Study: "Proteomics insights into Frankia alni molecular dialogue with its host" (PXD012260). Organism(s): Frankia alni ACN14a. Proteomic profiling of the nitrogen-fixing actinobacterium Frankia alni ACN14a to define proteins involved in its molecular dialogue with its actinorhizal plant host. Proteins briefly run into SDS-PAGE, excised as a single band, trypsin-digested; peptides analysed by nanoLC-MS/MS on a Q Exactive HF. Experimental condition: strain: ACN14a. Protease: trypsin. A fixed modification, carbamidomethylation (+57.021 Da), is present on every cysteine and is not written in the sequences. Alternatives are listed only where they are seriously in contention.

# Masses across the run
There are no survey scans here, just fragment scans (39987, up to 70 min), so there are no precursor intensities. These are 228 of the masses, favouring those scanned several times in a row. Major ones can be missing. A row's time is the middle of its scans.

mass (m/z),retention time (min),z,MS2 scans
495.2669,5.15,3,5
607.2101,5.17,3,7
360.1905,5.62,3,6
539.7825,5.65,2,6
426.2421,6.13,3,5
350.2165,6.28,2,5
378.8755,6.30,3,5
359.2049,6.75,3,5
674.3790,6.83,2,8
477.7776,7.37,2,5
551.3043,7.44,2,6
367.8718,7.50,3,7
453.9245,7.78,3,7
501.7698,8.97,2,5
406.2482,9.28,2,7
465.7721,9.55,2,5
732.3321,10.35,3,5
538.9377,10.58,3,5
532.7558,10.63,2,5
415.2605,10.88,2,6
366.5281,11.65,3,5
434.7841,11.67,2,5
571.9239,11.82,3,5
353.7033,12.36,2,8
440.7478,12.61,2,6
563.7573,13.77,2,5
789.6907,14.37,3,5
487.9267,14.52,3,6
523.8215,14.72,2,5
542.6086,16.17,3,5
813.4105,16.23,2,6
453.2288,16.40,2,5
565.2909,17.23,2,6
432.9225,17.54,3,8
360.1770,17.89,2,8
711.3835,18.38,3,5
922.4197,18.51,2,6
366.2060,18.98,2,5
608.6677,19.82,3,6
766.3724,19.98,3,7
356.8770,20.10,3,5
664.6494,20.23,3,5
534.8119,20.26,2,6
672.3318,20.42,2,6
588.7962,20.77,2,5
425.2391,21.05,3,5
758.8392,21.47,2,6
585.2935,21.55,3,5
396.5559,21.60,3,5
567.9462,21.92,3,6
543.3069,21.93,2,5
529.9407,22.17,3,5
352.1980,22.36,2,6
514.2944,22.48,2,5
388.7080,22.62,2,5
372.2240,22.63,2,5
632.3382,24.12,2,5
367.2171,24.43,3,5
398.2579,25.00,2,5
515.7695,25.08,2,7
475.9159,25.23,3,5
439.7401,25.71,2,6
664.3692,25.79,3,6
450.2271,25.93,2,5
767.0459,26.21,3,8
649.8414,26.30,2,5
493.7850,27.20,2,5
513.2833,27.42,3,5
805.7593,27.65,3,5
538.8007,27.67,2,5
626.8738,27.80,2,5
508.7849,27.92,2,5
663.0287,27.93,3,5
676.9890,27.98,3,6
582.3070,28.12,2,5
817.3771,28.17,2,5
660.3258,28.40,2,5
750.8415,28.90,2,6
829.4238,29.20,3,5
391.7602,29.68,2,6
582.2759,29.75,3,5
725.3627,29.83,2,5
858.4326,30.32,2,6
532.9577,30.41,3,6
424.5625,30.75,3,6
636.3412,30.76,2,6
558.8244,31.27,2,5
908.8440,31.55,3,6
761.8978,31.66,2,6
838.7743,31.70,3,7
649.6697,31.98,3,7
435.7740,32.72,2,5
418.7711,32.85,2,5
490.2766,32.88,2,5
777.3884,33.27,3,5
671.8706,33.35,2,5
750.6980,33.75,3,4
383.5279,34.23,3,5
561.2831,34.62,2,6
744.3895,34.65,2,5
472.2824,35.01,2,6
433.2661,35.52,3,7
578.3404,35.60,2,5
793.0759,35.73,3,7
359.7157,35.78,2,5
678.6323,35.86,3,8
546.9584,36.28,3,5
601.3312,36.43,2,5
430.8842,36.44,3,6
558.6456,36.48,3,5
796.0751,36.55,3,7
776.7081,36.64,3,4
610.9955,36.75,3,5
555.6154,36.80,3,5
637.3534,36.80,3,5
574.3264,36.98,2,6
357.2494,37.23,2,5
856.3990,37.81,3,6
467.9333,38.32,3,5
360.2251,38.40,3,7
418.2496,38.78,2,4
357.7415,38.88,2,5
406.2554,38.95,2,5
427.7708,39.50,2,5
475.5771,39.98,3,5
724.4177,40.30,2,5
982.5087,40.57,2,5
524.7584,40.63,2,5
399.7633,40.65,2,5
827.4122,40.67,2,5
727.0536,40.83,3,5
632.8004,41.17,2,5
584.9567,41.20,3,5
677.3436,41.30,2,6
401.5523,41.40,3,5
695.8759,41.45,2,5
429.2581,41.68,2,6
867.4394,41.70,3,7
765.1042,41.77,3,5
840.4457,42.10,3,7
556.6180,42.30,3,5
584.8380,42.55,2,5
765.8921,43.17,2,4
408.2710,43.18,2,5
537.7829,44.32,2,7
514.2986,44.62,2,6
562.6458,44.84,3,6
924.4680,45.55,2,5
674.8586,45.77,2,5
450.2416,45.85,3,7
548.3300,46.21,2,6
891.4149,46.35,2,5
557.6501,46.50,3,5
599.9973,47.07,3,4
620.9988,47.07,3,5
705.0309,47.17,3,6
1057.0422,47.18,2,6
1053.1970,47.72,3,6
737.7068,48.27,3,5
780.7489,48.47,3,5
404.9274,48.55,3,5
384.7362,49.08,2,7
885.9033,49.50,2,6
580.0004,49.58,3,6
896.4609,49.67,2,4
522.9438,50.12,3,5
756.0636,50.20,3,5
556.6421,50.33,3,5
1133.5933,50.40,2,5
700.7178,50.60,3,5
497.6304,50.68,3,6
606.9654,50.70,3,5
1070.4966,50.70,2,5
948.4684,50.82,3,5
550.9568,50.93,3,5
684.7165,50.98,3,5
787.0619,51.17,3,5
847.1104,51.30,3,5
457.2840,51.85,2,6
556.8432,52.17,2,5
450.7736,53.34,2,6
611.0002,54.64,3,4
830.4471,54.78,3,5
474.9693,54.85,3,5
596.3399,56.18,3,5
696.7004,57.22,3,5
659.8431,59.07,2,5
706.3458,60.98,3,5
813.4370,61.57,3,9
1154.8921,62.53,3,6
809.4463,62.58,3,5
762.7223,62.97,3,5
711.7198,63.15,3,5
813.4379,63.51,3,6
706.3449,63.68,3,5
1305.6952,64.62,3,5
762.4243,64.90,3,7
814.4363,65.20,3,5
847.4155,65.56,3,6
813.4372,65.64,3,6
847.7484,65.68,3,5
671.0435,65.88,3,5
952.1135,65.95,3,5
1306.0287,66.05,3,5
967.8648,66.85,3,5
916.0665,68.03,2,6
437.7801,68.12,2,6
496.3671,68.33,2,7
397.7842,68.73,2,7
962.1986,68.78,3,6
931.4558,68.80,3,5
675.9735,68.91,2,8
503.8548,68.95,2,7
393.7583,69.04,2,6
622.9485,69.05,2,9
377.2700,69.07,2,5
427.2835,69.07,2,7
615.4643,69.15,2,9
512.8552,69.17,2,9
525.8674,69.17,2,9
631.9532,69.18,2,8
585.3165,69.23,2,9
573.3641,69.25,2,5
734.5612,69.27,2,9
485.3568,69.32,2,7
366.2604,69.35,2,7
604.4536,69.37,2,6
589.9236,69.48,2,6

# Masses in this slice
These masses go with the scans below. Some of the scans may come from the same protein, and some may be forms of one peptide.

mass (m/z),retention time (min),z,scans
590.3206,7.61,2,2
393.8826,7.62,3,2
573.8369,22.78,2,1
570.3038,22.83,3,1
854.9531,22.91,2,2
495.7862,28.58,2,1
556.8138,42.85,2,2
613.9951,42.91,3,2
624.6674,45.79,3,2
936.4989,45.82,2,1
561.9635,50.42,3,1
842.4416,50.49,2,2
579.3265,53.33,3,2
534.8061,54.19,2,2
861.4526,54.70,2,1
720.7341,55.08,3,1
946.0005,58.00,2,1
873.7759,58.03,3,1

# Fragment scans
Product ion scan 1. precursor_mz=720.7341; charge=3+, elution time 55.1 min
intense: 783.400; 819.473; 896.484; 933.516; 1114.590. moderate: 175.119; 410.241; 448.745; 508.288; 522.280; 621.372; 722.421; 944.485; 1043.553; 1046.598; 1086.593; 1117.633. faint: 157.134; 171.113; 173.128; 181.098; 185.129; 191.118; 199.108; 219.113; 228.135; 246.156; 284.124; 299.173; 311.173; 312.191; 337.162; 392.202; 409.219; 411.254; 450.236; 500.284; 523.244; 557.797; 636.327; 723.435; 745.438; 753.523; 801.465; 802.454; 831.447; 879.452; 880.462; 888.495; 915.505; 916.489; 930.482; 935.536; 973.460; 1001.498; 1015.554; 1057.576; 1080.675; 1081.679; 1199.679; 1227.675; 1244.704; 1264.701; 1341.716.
Assignments: {"int AL-28": 157.134, "int PT-28": 171.113, "y1": 175.119, "int PT-18": 181.098, "int AL": 185.129, "int FA-28": 191.118, "int PT": 199.108, "int FA": 219.113, "int LN": 228.135, "y2": 246.156, "int PAD": 284.124, "b5^2": 299.173, "int PTI": 312.191, "b7^2": 392.202, "y3": 409.219, "y7^2": 410.241, "b8^2": 448.745, "b4": 500.284, "y4": 508.288, "b9^2": 522.280, "b10^2": 557.797, "y5": 621.372, "y6": 722.421, "b7": 783.400, "y7-18": 801.465, "y7-17": 802.454, "y7": 819.473, "b8-17": 879.452, "b8": 896.484, "y8-18": 915.505, "y8-17": 916.489, "y8": 933.516, "a9": 1015.554, "b9": 1043.553, "y9": 1046.598, "a10": 1086.593, "b10": 1114.590, "y10": 1117.633, "a11": 1199.679, "b11": 1227.675, "y11": 1264.701, "b12": 1341.716}
Call: LRTEPADIFALNPTIVYAR
Assignment confidence: 0.99
Another precursor seems to contribute: AQHWLSVGAQPTEPVLAILK [z=3] - b3 337.162, b4 523.244, b5 636.327, y7 753.523

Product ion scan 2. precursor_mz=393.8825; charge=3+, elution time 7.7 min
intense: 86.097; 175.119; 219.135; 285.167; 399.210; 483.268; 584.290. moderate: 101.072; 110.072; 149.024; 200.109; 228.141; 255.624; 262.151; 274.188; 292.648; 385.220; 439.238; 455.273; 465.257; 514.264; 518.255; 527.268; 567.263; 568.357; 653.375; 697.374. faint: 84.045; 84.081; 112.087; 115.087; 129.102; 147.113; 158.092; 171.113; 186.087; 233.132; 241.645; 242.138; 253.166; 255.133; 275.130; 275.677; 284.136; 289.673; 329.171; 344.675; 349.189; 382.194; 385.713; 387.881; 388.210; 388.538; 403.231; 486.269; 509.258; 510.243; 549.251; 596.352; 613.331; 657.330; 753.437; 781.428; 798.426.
Assignments: {"imm Q-17": 84.045, "imm L/I": 86.097, "imm Q": 101.072, "imm H": 110.072, "imm R-17": 112.087, "y1-17": 158.092, "int LG": 171.113, "y1": 175.119, "int GQ": 186.087, "y3^2": 200.109, "b5-18^2": 233.132, "b5^2": 242.138, "y4-18^2": 255.133, "y4-17^2": 255.624, "y2": 262.151, "y5-17^2": 284.136, "b3": 285.167, "b6-18^2": 289.673, "y5^2": 292.648, "y6^2": 349.189, "parent-18^3": 387.881, "parent-17^3": 388.210, "y3": 399.210, "y8-18^2": 439.238, "a5": 455.273, "b5-18": 465.257, "b5": 483.268, "y4-18": 509.258, "y4-17": 510.243, "y4": 527.268, "y5-17": 567.263, "a6": 568.357, "y5": 584.290, "b6": 596.352, "b7": 653.375, "y6": 697.374, "a8": 753.437, "b8": 781.428, "y7": 798.426}
Call: RAGPTLGQHSR
Assignment confidence: 0.99

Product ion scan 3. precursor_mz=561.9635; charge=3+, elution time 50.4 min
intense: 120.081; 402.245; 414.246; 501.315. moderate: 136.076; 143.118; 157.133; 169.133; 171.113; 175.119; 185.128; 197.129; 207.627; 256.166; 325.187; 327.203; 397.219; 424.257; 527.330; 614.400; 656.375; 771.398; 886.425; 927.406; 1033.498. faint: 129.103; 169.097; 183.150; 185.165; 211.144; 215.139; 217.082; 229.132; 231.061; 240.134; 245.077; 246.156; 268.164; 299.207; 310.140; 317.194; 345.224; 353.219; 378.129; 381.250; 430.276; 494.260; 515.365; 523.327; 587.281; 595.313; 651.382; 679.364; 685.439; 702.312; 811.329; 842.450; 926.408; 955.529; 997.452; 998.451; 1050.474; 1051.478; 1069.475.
Assignments: {"imm F": 120.081, "a2": 157.133, "int AP": 169.097, "int PV-28": 169.133, "y1": 175.119, "int LP-28": 183.150, "b2": 185.128, "int PV": 197.129, "y4^2": 207.627, "int LP": 211.144, "int DE-28": 217.082, "y2-17": 229.132, "int DD": 231.061, "int AAP": 240.134, "int DE": 245.077, "y2": 246.156, "b3": 256.166, "int APV": 268.164, "a4": 299.207, "y3": 317.194, "int PVQ": 325.187, "b4": 327.203, "int LPAA": 353.219, "int FDD": 378.129, "y4-17": 397.219, "y4": 414.246, "b5": 424.257, "b6": 523.327, "y5": 527.330, "int PVQFD": 587.281, "b7": 651.382, "y6": 656.375, "int PVQFDD": 702.312, "y7": 771.398, "y8": 886.425, "y9": 1033.498}
Call: LAAAPVQFDDELPAAR
Assignment confidence: 0.99

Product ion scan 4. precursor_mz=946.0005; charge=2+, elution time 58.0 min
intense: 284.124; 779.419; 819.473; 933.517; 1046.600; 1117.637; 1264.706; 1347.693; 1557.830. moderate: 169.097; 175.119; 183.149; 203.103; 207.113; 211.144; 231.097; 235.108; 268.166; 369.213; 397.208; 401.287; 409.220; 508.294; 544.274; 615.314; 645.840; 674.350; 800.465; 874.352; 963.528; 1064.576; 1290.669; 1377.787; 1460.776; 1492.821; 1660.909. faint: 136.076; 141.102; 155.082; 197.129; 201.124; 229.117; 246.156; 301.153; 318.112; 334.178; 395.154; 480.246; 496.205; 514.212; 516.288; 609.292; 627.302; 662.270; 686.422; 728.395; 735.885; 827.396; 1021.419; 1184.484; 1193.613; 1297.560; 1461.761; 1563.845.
Relative to scan 1, the neutral mass is about 269.19 Da lighter. Recurring here: that scan's y1, y2, y3, y7, y8, y9, y10 and y11. Shifted by that mass: that scan's b4 to 231.097 (b2 here), b7 to 514.212 (b5 here), b8 to 627.302 (b6 here).
Assignments: {"imm Y": 136.076, "int PA-28": 141.102, "int PA": 169.097, "y1": 175.119, "int DI-28": 201.124, "a2": 203.103, "int YA-28": 207.113, "int DI": 229.117, "b2": 231.097, "int YA": 235.108, "y2": 246.156, "int PAD": 284.124, "int VYA": 334.178, "int PADI": 397.208, "y3": 409.220, "b5-18": 496.205, "b5": 514.212, "int PADIF": 544.274, "b6-18": 609.292, "int PADIFA": 615.314, "b6": 627.302, "y7": 819.473, "b8-18": 827.396, "y8": 933.517, "y9": 1046.600, "y10": 1117.637, "y11": 1264.706, "y12": 1377.787, "y13": 1492.821, "y14": 1563.845, "y15": 1660.909}
Call: TEPADIFALNPTIVYAR
Assignment confidence: 0.99

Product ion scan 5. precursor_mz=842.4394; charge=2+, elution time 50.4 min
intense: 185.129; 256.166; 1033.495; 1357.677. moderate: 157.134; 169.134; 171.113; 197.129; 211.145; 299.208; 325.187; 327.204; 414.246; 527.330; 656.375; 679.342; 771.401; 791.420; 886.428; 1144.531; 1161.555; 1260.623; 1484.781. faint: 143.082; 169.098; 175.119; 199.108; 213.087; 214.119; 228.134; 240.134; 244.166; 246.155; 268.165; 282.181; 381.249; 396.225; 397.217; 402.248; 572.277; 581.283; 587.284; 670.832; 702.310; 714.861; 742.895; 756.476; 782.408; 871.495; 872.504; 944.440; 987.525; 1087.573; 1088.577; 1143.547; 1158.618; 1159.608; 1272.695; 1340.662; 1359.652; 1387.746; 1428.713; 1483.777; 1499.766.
Same neutral mass as scan 3, at another charge and at about the same time. Recurring here: scan 3's y1, y2, y4, y5, y6, y7, y8 and y9.
Assignments: {"int AA": 143.082, "a2": 157.134, "int AP": 169.098, "int PV-28": 169.134, "y1": 175.119, "b2": 185.129, "int PV": 197.129, "int LP": 211.145, "int AAA": 214.119, "int VQ": 228.134, "int AAP": 240.134, "y2": 246.155, "b3": 256.166, "int APV": 268.165, "int LPA": 282.181, "a4": 299.208, "int PVQ": 325.187, "b4": 327.204, "int APVQ": 396.225, "y4-17": 397.217, "y4": 414.246, "y5": 527.330, "y10-18^2": 572.277, "y10^2": 581.283, "int PVQFD": 587.284, "y6": 656.375, "y12-17^2": 670.832, "y12^2": 679.342, "int PVQFDD": 702.310, "y13^2": 714.861, "y7": 771.401, "y8": 886.428, "y9": 1033.495, "y10-18": 1143.547, "y10-17": 1144.531, "y10": 1161.555, "y11": 1260.623, "y12": 1357.677, "y13": 1428.713}
Call: LAAAPVQFDDELPAAR
Assignment confidence: 0.99

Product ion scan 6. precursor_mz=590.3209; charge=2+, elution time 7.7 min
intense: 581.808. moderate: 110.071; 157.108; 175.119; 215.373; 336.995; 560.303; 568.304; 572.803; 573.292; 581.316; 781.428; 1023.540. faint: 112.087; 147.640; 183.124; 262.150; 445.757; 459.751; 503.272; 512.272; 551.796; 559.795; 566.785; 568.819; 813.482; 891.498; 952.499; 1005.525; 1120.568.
The same neutral mass as scan 2, in a different charge state and at about the same time. The peaks in common include scan 2's b8, y1 and y2.
Assignments: {"imm H": 110.071, "imm R-17": 112.087, "y1-18": 157.108, "y1": 175.119, "y2": 262.150, "b9^2": 459.751, "b10^2": 503.272, "y10^2": 512.272, "parent-18^2": 581.316, "parent-17^2": 581.808, "b8": 781.428, "y9": 952.499, "b10": 1005.525, "y10": 1023.540}
Call: RAGPTLGQHSR
Assignment confidence: 0.99

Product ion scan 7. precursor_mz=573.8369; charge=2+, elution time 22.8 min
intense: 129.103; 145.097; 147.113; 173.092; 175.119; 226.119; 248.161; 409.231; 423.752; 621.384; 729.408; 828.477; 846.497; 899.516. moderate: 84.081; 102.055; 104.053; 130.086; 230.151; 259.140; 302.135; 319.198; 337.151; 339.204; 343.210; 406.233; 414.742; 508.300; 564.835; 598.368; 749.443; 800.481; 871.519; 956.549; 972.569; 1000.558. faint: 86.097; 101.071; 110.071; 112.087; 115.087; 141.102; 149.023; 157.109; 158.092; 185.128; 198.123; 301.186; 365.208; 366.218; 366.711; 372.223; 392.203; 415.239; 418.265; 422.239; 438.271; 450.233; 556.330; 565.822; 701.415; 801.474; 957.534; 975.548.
Assignments: {"imm K-17": 84.081, "imm L/I": 86.097, "imm M": 104.053, "imm R-17": 112.087, "y1-18": 129.103, "y1-17": 130.086, "y1": 147.113, "y2-18": 230.151, "y2": 248.161, "y3-18": 301.186, "y3": 319.198, "b7^2": 365.208, "b8-17^2": 406.233, "b8^2": 414.742, "y4": 418.265, "parent-18^2": 564.835, "b6": 598.368, "a7": 701.415, "b7": 729.408, "a8": 800.481, "b8": 828.477, "a9": 871.519, "b9": 899.516, "a10": 972.569, "b10": 1000.558}
Call: RIIASGMVATK
Assignment confidence: 0.99
Another precursor seems to contribute: TAEPQLVPHR [z=2] - b2 173.092, y1 175.119, b3 302.135, y3 409.231, y4 508.300, y5 621.384, y6 749.443, y7 846.497

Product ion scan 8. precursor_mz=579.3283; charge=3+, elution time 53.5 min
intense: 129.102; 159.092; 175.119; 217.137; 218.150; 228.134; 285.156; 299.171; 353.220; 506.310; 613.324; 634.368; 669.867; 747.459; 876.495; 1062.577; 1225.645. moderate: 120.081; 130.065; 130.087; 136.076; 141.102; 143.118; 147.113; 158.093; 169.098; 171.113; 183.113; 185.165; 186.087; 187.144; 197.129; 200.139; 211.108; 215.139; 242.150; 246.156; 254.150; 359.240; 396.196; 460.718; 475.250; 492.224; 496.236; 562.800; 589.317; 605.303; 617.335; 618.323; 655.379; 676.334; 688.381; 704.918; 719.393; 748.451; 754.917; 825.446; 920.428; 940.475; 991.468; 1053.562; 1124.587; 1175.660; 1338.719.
Assignments: {"y1-18": 129.102, "y1-17": 130.087, "y1": 147.113, "a2": 200.139, "b2-17": 211.108, "y2": 218.150, "b2": 228.134, "int NAV": 285.156, "b3": 299.171, "y10^2": 562.800, "y5": 589.317, "y11^2": 613.324, "y12^2": 669.867, "y6": 688.381, "y13^2": 719.393, "y14^2": 754.917, "y7": 825.446, "y8": 940.475, "y9": 1053.562, "y10": 1124.587, "y11": 1225.645, "y12": 1338.719}
Call: INAVITALDHVELEAK
Assignment confidence: 0.90
Another precursor seems to contribute: APEQHLWELQFIAR [z=3] - b2 169.098, y1 175.119, y2 246.156, y3 359.240, y4 506.310, y5 634.368, y7 876.495, b8 991.468, y8 1062.577, y9 1175.660

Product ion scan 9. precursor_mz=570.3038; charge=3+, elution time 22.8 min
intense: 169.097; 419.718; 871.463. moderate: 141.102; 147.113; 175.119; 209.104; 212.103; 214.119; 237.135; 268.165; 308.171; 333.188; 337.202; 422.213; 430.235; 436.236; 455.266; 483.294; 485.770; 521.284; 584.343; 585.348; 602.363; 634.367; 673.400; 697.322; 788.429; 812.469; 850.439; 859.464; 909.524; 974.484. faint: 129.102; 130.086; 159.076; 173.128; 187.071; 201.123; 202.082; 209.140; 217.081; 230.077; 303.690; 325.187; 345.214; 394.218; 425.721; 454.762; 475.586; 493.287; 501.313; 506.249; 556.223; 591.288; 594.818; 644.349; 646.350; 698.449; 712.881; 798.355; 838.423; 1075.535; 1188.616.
Assignments: {"y1-18": 129.102, "y1-17": 130.086, "y1": 147.113, "b3": 214.119, "int VAH": 308.171, "y6^2": 337.202, "y3": 345.214, "a5": 394.218, "b5": 422.213, "b9^2": 425.721, "y8^2": 430.235, "a6": 493.287, "y4": 501.313, "b6": 521.284, "y5-18": 584.343, "y11^2": 594.818, "y5": 602.363, "b7": 634.367, "y12^2": 644.349, "y6": 673.400, "y13^2": 712.881, "y7": 788.429, "b9": 850.439, "y8": 859.464, "y9": 974.484, "y10": 1075.535, "y11": 1188.616}
Call: GGVAHVLTDADATRPTK
Assignment confidence: 0.99

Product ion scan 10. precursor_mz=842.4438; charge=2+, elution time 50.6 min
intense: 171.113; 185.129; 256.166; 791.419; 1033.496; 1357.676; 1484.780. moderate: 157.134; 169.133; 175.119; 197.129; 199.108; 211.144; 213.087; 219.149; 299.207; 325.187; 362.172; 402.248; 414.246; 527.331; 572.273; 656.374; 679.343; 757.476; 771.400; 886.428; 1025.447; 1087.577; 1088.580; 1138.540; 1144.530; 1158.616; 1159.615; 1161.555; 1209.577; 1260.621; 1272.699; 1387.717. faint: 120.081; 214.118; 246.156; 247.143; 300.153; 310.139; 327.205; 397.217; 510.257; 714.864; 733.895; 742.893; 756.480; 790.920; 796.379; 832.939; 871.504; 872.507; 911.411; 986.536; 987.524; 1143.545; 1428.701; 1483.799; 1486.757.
The same neutral mass as scan 3, at another charge and at about the same time. Recurring here: that scan's y1, y2, y4, y5, y6, y7, y8 and y9.
Assignments: {"imm F": 120.081, "a2": 157.134, "int PV-28": 169.133, "y1": 175.119, "b2": 185.129, "int PV": 197.129, "int LP": 211.144, "int AAA": 214.118, "y2": 246.156, "b3": 256.166, "a4": 299.207, "int PVQ": 325.187, "b4": 327.205, "y4-17": 397.217, "y4": 414.246, "y5": 527.331, "y10-18^2": 572.273, "y6": 656.374, "y12^2": 679.343, "y13^2": 714.864, "y7": 771.400, "y8": 886.428, "y9": 1033.496, "y10-18": 1143.545, "y10-17": 1144.530, "y10": 1161.555, "y11": 1260.621, "y12": 1357.676, "y13": 1428.701}
Call: LAAAPVQFDDELPAAR
Assignment confidence: 0.90

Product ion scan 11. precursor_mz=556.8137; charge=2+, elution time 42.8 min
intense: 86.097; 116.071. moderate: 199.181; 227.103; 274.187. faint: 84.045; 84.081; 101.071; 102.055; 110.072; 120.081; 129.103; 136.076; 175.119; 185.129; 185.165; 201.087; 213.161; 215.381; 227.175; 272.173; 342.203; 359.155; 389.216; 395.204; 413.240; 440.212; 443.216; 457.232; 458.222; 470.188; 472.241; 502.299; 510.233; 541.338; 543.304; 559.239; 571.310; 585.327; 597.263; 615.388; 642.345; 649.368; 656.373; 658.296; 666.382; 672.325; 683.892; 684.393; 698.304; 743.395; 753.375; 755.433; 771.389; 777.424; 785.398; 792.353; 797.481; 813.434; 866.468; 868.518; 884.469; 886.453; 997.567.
Assignments: {"imm E-18": 84.045, "imm K-17": 84.081, "imm L/I": 86.097, "imm E": 102.055, "y1": 116.071, "int IA": 185.129, "int VI-28": 185.165, "a2": 199.181, "int AE": 201.087, "int VI": 213.161, "y2-18": 227.103, "b2": 227.175, "b3": 342.203, "int DDK": 359.155, "int VIAE": 413.240, "b4": 457.232, "int LDDK": 472.241, "b5": 585.327, "b6-18": 666.382, "b6": 684.393, "b7": 797.481, "b8": 868.518, "y8": 886.453, "b9": 997.567}
Call: LLDDKVIAEP
Assignment confidence: 0.99
Another precursor seems to contribute: YIRDEDVQFIDVR [z=3] - y1 175.119, y2 274.187, y3 389.216, y4 502.299, y5 649.368, y6 777.424, b6 792.353

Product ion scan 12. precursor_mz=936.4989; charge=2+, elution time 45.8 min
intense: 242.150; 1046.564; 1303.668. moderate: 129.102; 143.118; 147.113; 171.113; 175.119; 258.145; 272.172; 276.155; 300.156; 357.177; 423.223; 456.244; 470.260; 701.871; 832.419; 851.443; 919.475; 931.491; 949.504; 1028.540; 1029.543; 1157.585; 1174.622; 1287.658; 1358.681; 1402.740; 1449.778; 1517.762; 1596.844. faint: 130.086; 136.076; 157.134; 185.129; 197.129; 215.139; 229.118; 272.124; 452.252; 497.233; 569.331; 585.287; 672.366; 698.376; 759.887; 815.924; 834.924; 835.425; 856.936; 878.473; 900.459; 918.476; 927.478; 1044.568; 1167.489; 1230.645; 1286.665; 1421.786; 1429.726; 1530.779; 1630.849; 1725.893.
Assignments: {"y1-18": 129.102, "y1-17": 130.086, "a2": 143.118, "y1": 147.113, "int IA-28": 157.134, "b2": 171.113, "int IA": 185.129, "int LD": 229.118, "b3": 242.150, "y2-18": 258.145, "y2": 276.155, "int ALD": 300.156, "int VEQ": 357.177, "y3": 423.223, "b5-18": 452.252, "b5": 470.260, "b6": 569.331, "b7": 698.376, "y12^2": 701.871, "y14^2": 815.924, "y15^2": 851.443, "y7": 878.473, "y8-18": 931.491, "y8": 949.504, "y9-18": 1028.540, "y9-17": 1029.543, "y9": 1046.564, "y10-17": 1157.585, "y10": 1174.622, "y11": 1303.668, "y12": 1402.740, "b14": 1449.778, "y13": 1517.762, "b15": 1596.844, "y14": 1630.849, "b16": 1725.893}
Call: GIALDVEQPAGREIFEK
Assignment confidence: 0.99

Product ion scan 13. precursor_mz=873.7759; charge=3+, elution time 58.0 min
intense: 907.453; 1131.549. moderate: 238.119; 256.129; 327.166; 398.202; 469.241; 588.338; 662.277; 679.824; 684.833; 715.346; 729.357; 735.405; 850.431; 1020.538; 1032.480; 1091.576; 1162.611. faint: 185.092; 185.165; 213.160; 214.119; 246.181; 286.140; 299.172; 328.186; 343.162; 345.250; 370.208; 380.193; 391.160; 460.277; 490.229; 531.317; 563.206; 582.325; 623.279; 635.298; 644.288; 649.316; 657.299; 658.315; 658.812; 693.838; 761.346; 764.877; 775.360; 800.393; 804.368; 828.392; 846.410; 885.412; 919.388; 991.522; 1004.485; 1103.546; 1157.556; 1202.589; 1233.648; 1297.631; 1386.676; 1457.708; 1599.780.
Assignments: {"int PS": 185.092, "a2": 185.165, "b2": 213.160, "int AAA": 214.119, "int PSA-18": 238.119, "y2": 246.181, "int PSA": 256.129, "int LGD": 286.140, "int PSAA": 327.166, "b3": 328.186, "int GADV": 343.162, "y3": 345.250, "int DFGA": 391.160, "int PSAAA": 398.202, "y4": 460.277, "int PSAAAA": 469.241, "y5": 531.317, "y6": 588.338, "b12-18^2": 649.316, "b12^2": 658.315, "b12^2 13C": 658.812, "b13-18^2": 684.833, "b13^2": 693.838, "b14^2": 729.357, "y7": 735.405, "b15^2": 764.877, "b16^2": 800.393, "b7": 828.392, "y8": 850.431, "b8": 885.412, "y9": 907.453, "a9": 1004.485, "y10": 1020.538, "b9": 1032.480, "y11": 1091.576, "a10": 1103.546, "b10": 1131.549, "y12": 1162.611, "y13": 1233.648, "b12-18": 1297.631, "b13": 1386.676, "b14": 1457.708, "b16": 1599.780}
Call: VLDFSEHGFVPSAAAALGDFGADVVK
Assignment confidence: 0.99

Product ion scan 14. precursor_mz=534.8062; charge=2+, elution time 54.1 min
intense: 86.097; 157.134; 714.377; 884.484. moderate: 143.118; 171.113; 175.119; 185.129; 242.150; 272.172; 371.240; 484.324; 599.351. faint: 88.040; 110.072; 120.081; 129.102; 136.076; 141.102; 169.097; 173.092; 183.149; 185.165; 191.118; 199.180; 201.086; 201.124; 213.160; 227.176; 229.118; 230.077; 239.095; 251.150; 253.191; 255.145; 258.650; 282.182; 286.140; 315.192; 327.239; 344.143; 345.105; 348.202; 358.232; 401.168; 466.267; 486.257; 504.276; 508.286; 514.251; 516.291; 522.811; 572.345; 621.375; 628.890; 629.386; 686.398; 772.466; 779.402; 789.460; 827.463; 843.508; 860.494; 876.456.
Assignments: {"imm L/I": 86.097, "imm D": 88.040, "int LG-28": 143.118, "a2": 157.134, "int LG": 171.113, "y1": 175.119, "b2": 185.129, "int LV-28": 185.165, "int LD-28": 201.124, "int LV": 213.160, "int LD": 229.118, "b3": 242.150, "y2-17": 255.145, "y2": 272.172, "int GLD": 286.140, "int LDD": 344.143, "y3": 371.240, "int GLDD": 401.168, "y4": 484.324, "y5": 599.351, "y6": 714.377, "y7": 827.463, "y8": 884.484}
Call: ALGLDDLVPR
Assignment confidence: 0.99

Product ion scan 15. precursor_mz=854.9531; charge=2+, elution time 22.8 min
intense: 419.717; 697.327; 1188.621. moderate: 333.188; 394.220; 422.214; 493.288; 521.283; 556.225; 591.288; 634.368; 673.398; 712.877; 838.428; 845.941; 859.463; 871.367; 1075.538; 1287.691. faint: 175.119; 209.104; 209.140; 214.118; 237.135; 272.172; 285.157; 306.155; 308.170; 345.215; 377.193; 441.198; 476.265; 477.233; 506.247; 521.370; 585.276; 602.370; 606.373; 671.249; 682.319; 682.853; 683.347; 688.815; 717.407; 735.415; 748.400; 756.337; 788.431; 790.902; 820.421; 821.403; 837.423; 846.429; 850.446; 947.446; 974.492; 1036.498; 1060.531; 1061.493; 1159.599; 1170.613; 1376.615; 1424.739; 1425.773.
The same neutral mass as scan 9, in a different charge state and at about the same time. Shared peaks include that scan's y5, y6, y7, y8, y9, y10, y11 and y13^2.
Assignments: {"int AH": 209.104, "int HV-28": 209.140, "b3": 214.118, "int HV": 237.135, "b4": 285.157, "int VAH": 308.170, "y3": 345.215, "a5": 394.220, "b5": 422.214, "a6": 493.288, "b6": 521.283, "y5": 602.370, "a7": 606.373, "b7": 634.368, "y6": 673.398, "b14^2": 682.853, "y13^2": 712.877, "b8-18": 717.407, "b8": 735.415, "y14^2": 748.400, "y7": 788.431, "parent-18^2": 845.941, "b9": 850.446, "y8": 859.463, "y9": 974.492, "b11": 1036.498, "y10": 1075.538, "y11-18": 1170.613, "y11": 1188.621, "y12": 1287.691, "y13": 1424.739}
Call: GGVAHVLTDADATRPTK
Assignment confidence: 0.99

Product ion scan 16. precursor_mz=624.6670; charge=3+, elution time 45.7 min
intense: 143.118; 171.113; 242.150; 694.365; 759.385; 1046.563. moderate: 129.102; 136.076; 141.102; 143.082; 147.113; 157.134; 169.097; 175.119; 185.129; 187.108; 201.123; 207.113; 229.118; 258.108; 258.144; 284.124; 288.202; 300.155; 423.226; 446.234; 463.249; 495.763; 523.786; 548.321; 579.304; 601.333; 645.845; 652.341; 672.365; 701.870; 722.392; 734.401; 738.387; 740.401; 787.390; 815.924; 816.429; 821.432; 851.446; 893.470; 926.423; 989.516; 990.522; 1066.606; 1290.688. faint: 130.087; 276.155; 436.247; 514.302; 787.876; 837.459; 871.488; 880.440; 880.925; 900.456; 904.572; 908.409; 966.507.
The same neutral mass as scan 12, in a different charge state and at about the same time. Shared peaks include scan 12's b3, y1, y2, y3, y9, y12^2, y14^2 and y15^2.
Assignments: {"y1-18": 129.102, "y1-17": 130.087, "a2": 143.118, "y1": 147.113, "b2": 171.113, "b3": 242.150, "y2-18": 258.144, "y2": 276.155, "int ALD": 300.155, "y3": 423.226, "y9^2": 523.786, "y10-17^2": 579.304, "y11^2": 652.341, "y12^2": 701.870, "y13^2": 759.385, "y14^2": 815.924, "y14^2 13C": 816.429, "y15^2": 851.446, "y9": 1046.563}
Call: GIALDVEQPAGREIFEK
Assignment confidence: 0.99

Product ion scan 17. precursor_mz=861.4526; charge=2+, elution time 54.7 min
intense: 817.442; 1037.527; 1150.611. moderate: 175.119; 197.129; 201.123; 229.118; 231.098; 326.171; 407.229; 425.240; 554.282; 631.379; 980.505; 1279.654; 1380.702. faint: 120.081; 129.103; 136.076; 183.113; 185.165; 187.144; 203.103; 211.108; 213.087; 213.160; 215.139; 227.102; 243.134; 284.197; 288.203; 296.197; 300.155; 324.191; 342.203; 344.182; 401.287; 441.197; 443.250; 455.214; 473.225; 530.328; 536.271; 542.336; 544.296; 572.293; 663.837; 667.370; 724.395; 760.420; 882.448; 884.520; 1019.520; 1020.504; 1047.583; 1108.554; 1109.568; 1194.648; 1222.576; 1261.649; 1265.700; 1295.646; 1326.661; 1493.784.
Assignments: {"imm Y": 136.076, "y1": 175.119, "int VL-28": 185.165, "int LT-28": 187.144, "int LT-18": 197.129, "a2": 201.123, "int TE-28": 203.103, "b2-18": 211.108, "int TE-18": 213.087, "int VL": 213.160, "int LT": 215.139, "b2": 229.118, "int TE": 231.098, "int EL": 243.134, "y2": 288.203, "int ELG": 300.155, "b3-18": 324.191, "int LTE-18": 326.171, "b3": 342.203, "int LTE": 344.182, "y3": 401.287, "b4-18": 425.240, "b4": 443.250, "int ETEI": 473.225, "y4": 530.328, "a5": 544.296, "b5-18": 554.282, "b5": 572.293, "y5": 631.379, "b6-18": 667.370, "y6": 760.420, "y7": 817.442, "y8": 980.505, "y9-18": 1019.520, "y9-17": 1020.504, "y9": 1037.527, "y10": 1150.611, "y11-18": 1261.649, "y11": 1279.654, "y12": 1380.702, "y13": 1493.784}
Call: EVLTELGYGETEILR
Assignment confidence: 0.99

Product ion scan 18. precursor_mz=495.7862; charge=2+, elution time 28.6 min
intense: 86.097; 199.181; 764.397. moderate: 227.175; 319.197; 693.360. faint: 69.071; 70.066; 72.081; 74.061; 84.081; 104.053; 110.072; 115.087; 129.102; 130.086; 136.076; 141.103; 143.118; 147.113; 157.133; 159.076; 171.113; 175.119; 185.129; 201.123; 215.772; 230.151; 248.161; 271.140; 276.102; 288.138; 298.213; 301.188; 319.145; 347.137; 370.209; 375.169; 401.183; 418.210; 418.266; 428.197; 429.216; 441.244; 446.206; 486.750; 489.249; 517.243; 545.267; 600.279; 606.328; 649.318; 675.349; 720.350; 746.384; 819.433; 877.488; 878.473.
Compared with scan 7, the neutral mass is about 156.10 Da lighter. Recurring here: that scan's y1, y2, y3 and y4.
Assignments: {"imm V": 72.081, "imm T": 74.061, "imm K-17": 84.081, "imm L/I": 86.097, "imm M": 104.053, "y1-18": 129.102, "y1-17": 130.086, "int VA-28": 143.118, "y1": 147.113, "int IA-28": 157.133, "int AS": 159.076, "int VA": 171.113, "int IA": 185.129, "a2": 199.181, "b2": 227.175, "y2-18": 230.151, "y2": 248.161, "int SGM": 276.102, "int GMV": 288.138, "b3": 298.213, "y3-18": 301.188, "y3": 319.197, "int ASGM": 347.137, "int SGMV": 375.169, "y4": 418.266, "y6": 606.328, "y7-18": 675.349, "y7": 693.360, "y8-18": 746.384, "y8": 764.397, "y9": 877.488}
Call: IIASGMVATK
Assignment confidence: 0.99

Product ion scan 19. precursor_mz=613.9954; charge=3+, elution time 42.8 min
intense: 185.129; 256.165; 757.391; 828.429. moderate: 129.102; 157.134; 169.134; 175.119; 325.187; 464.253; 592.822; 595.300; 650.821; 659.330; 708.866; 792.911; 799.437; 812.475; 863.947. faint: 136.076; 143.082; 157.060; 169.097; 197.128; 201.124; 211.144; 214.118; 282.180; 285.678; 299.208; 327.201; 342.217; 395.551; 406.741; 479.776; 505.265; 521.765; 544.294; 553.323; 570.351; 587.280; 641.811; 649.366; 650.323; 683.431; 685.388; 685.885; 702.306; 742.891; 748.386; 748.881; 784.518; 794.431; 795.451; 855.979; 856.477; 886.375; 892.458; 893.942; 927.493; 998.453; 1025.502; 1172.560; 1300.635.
Against scan 10, this peptide measures about 156.09 Da heavier. Recurring here: scan 10's b2, b3, b4 and y1. Moved by the same mass, divided by the ion's charge: that scan's y4 to 570.351 (y5 here), y5 to 683.431 (y6 here), y6 to 812.475 (y7 here), y7 to 927.493 (y8 here), y12^2 to 757.391 (y13^2 here).
Assignments: {"int AA": 143.082, "a2": 157.134, "int AP": 169.097, "int PV-28": 169.134, "y1": 175.119, "b2": 185.129, "int PV": 197.128, "int LP": 211.144, "int AAA": 214.118, "b3": 256.165, "int LPA": 282.180, "y5^2": 285.678, "a4": 299.208, "int PVQ": 325.187, "b4": 327.201, "y6^2": 342.217, "y7^2": 406.741, "y8^2": 464.253, "y9^2": 521.765, "y5-17": 553.323, "y5": 570.351, "int PVQFD": 587.280, "y10^2": 595.300, "y11-18^2": 650.323, "y11-17^2": 650.821, "y11^2": 659.330, "y6": 683.431, "int PVQFDD": 702.306, "y12^2": 708.866, "y13-18^2": 748.386, "y13-17^2": 748.881, "y13^2": 757.391, "y14^2": 792.911, "y7-17": 795.451, "y7": 812.475, "y15^2": 828.429, "y16^2": 863.947, "y8": 927.493, "y9-17": 1025.502, "y10-17": 1172.560, "y11-17": 1300.635}
Call: LAAAPVQFDDELPAARR
Assignment confidence: 0.99

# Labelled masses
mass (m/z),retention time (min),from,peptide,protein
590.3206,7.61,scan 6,RAGPTLGQHSR,Formyl-CoA transferase (Q0RTP0)
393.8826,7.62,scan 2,RAGPTLGQHSR,Formyl-CoA transferase (Q0RTP0)
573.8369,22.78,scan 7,RIIASGMVATK,Formyl-CoA transferase (Q0RTP0)
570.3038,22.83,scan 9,GGVAHVLTDADATRPTK,Formyl-CoA transferase (Q0RTP0)
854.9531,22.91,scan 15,GGVAHVLTDADATRPTK,Formyl-CoA transferase (Q0RTP0)
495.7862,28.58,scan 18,IIASGMVATK,Formyl-CoA transferase (Q0RTP0)
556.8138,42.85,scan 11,LLDDKVIAEP,Formyl-CoA transferase (Q0RTP0)
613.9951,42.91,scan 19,LAAAPVQFDDELPAARR,Formyl-CoA transferase (Q0RTP0)
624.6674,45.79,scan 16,GIALDVEQPAGREIFEK,Formyl-CoA transferase (Q0RTP0)
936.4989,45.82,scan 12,GIALDVEQPAGREIFEK,Formyl-CoA transferase (Q0RTP0)
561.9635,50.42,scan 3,LAAAPVQFDDELPAAR,Formyl-CoA transferase (Q0RTP0)
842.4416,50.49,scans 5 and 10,LAAAPVQFDDELPAAR,Formyl-CoA transferase (Q0RTP0)
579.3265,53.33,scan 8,INAVITALDHVELEAK,Formyl-CoA transferase (Q0RTP0)
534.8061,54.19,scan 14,ALGLDDLVPR,Formyl-CoA transferase (Q0RTP0)
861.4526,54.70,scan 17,EVLTELGYGETEILR,Formyl-CoA transferase (Q0RTP0)
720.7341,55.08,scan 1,LRTEPADIFALNPTIVYAR,Formyl-CoA transferase (Q0RTP0)
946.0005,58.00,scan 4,TEPADIFALNPTIVYAR,Formyl-CoA transferase (Q0RTP0)
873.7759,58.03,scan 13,VLDFSEHGFVPSAAAALGDFGADVVK,Formyl-CoA transferase (Q0RTP0)

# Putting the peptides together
- Scans 1, 2, 3, 4, 5, 6, 7, 8, 9, 10, 11, 12, 13, 14, 15, 16, 17, 18 and 19: 14 peptides of Formyl-CoA transferase (FRAAL0382, Q0RTP0). These scans cover residues 25-50, 61-71, 87-103, 123-141, 166-182, 282-291, 309-324 and 364-415 of its 415 residues.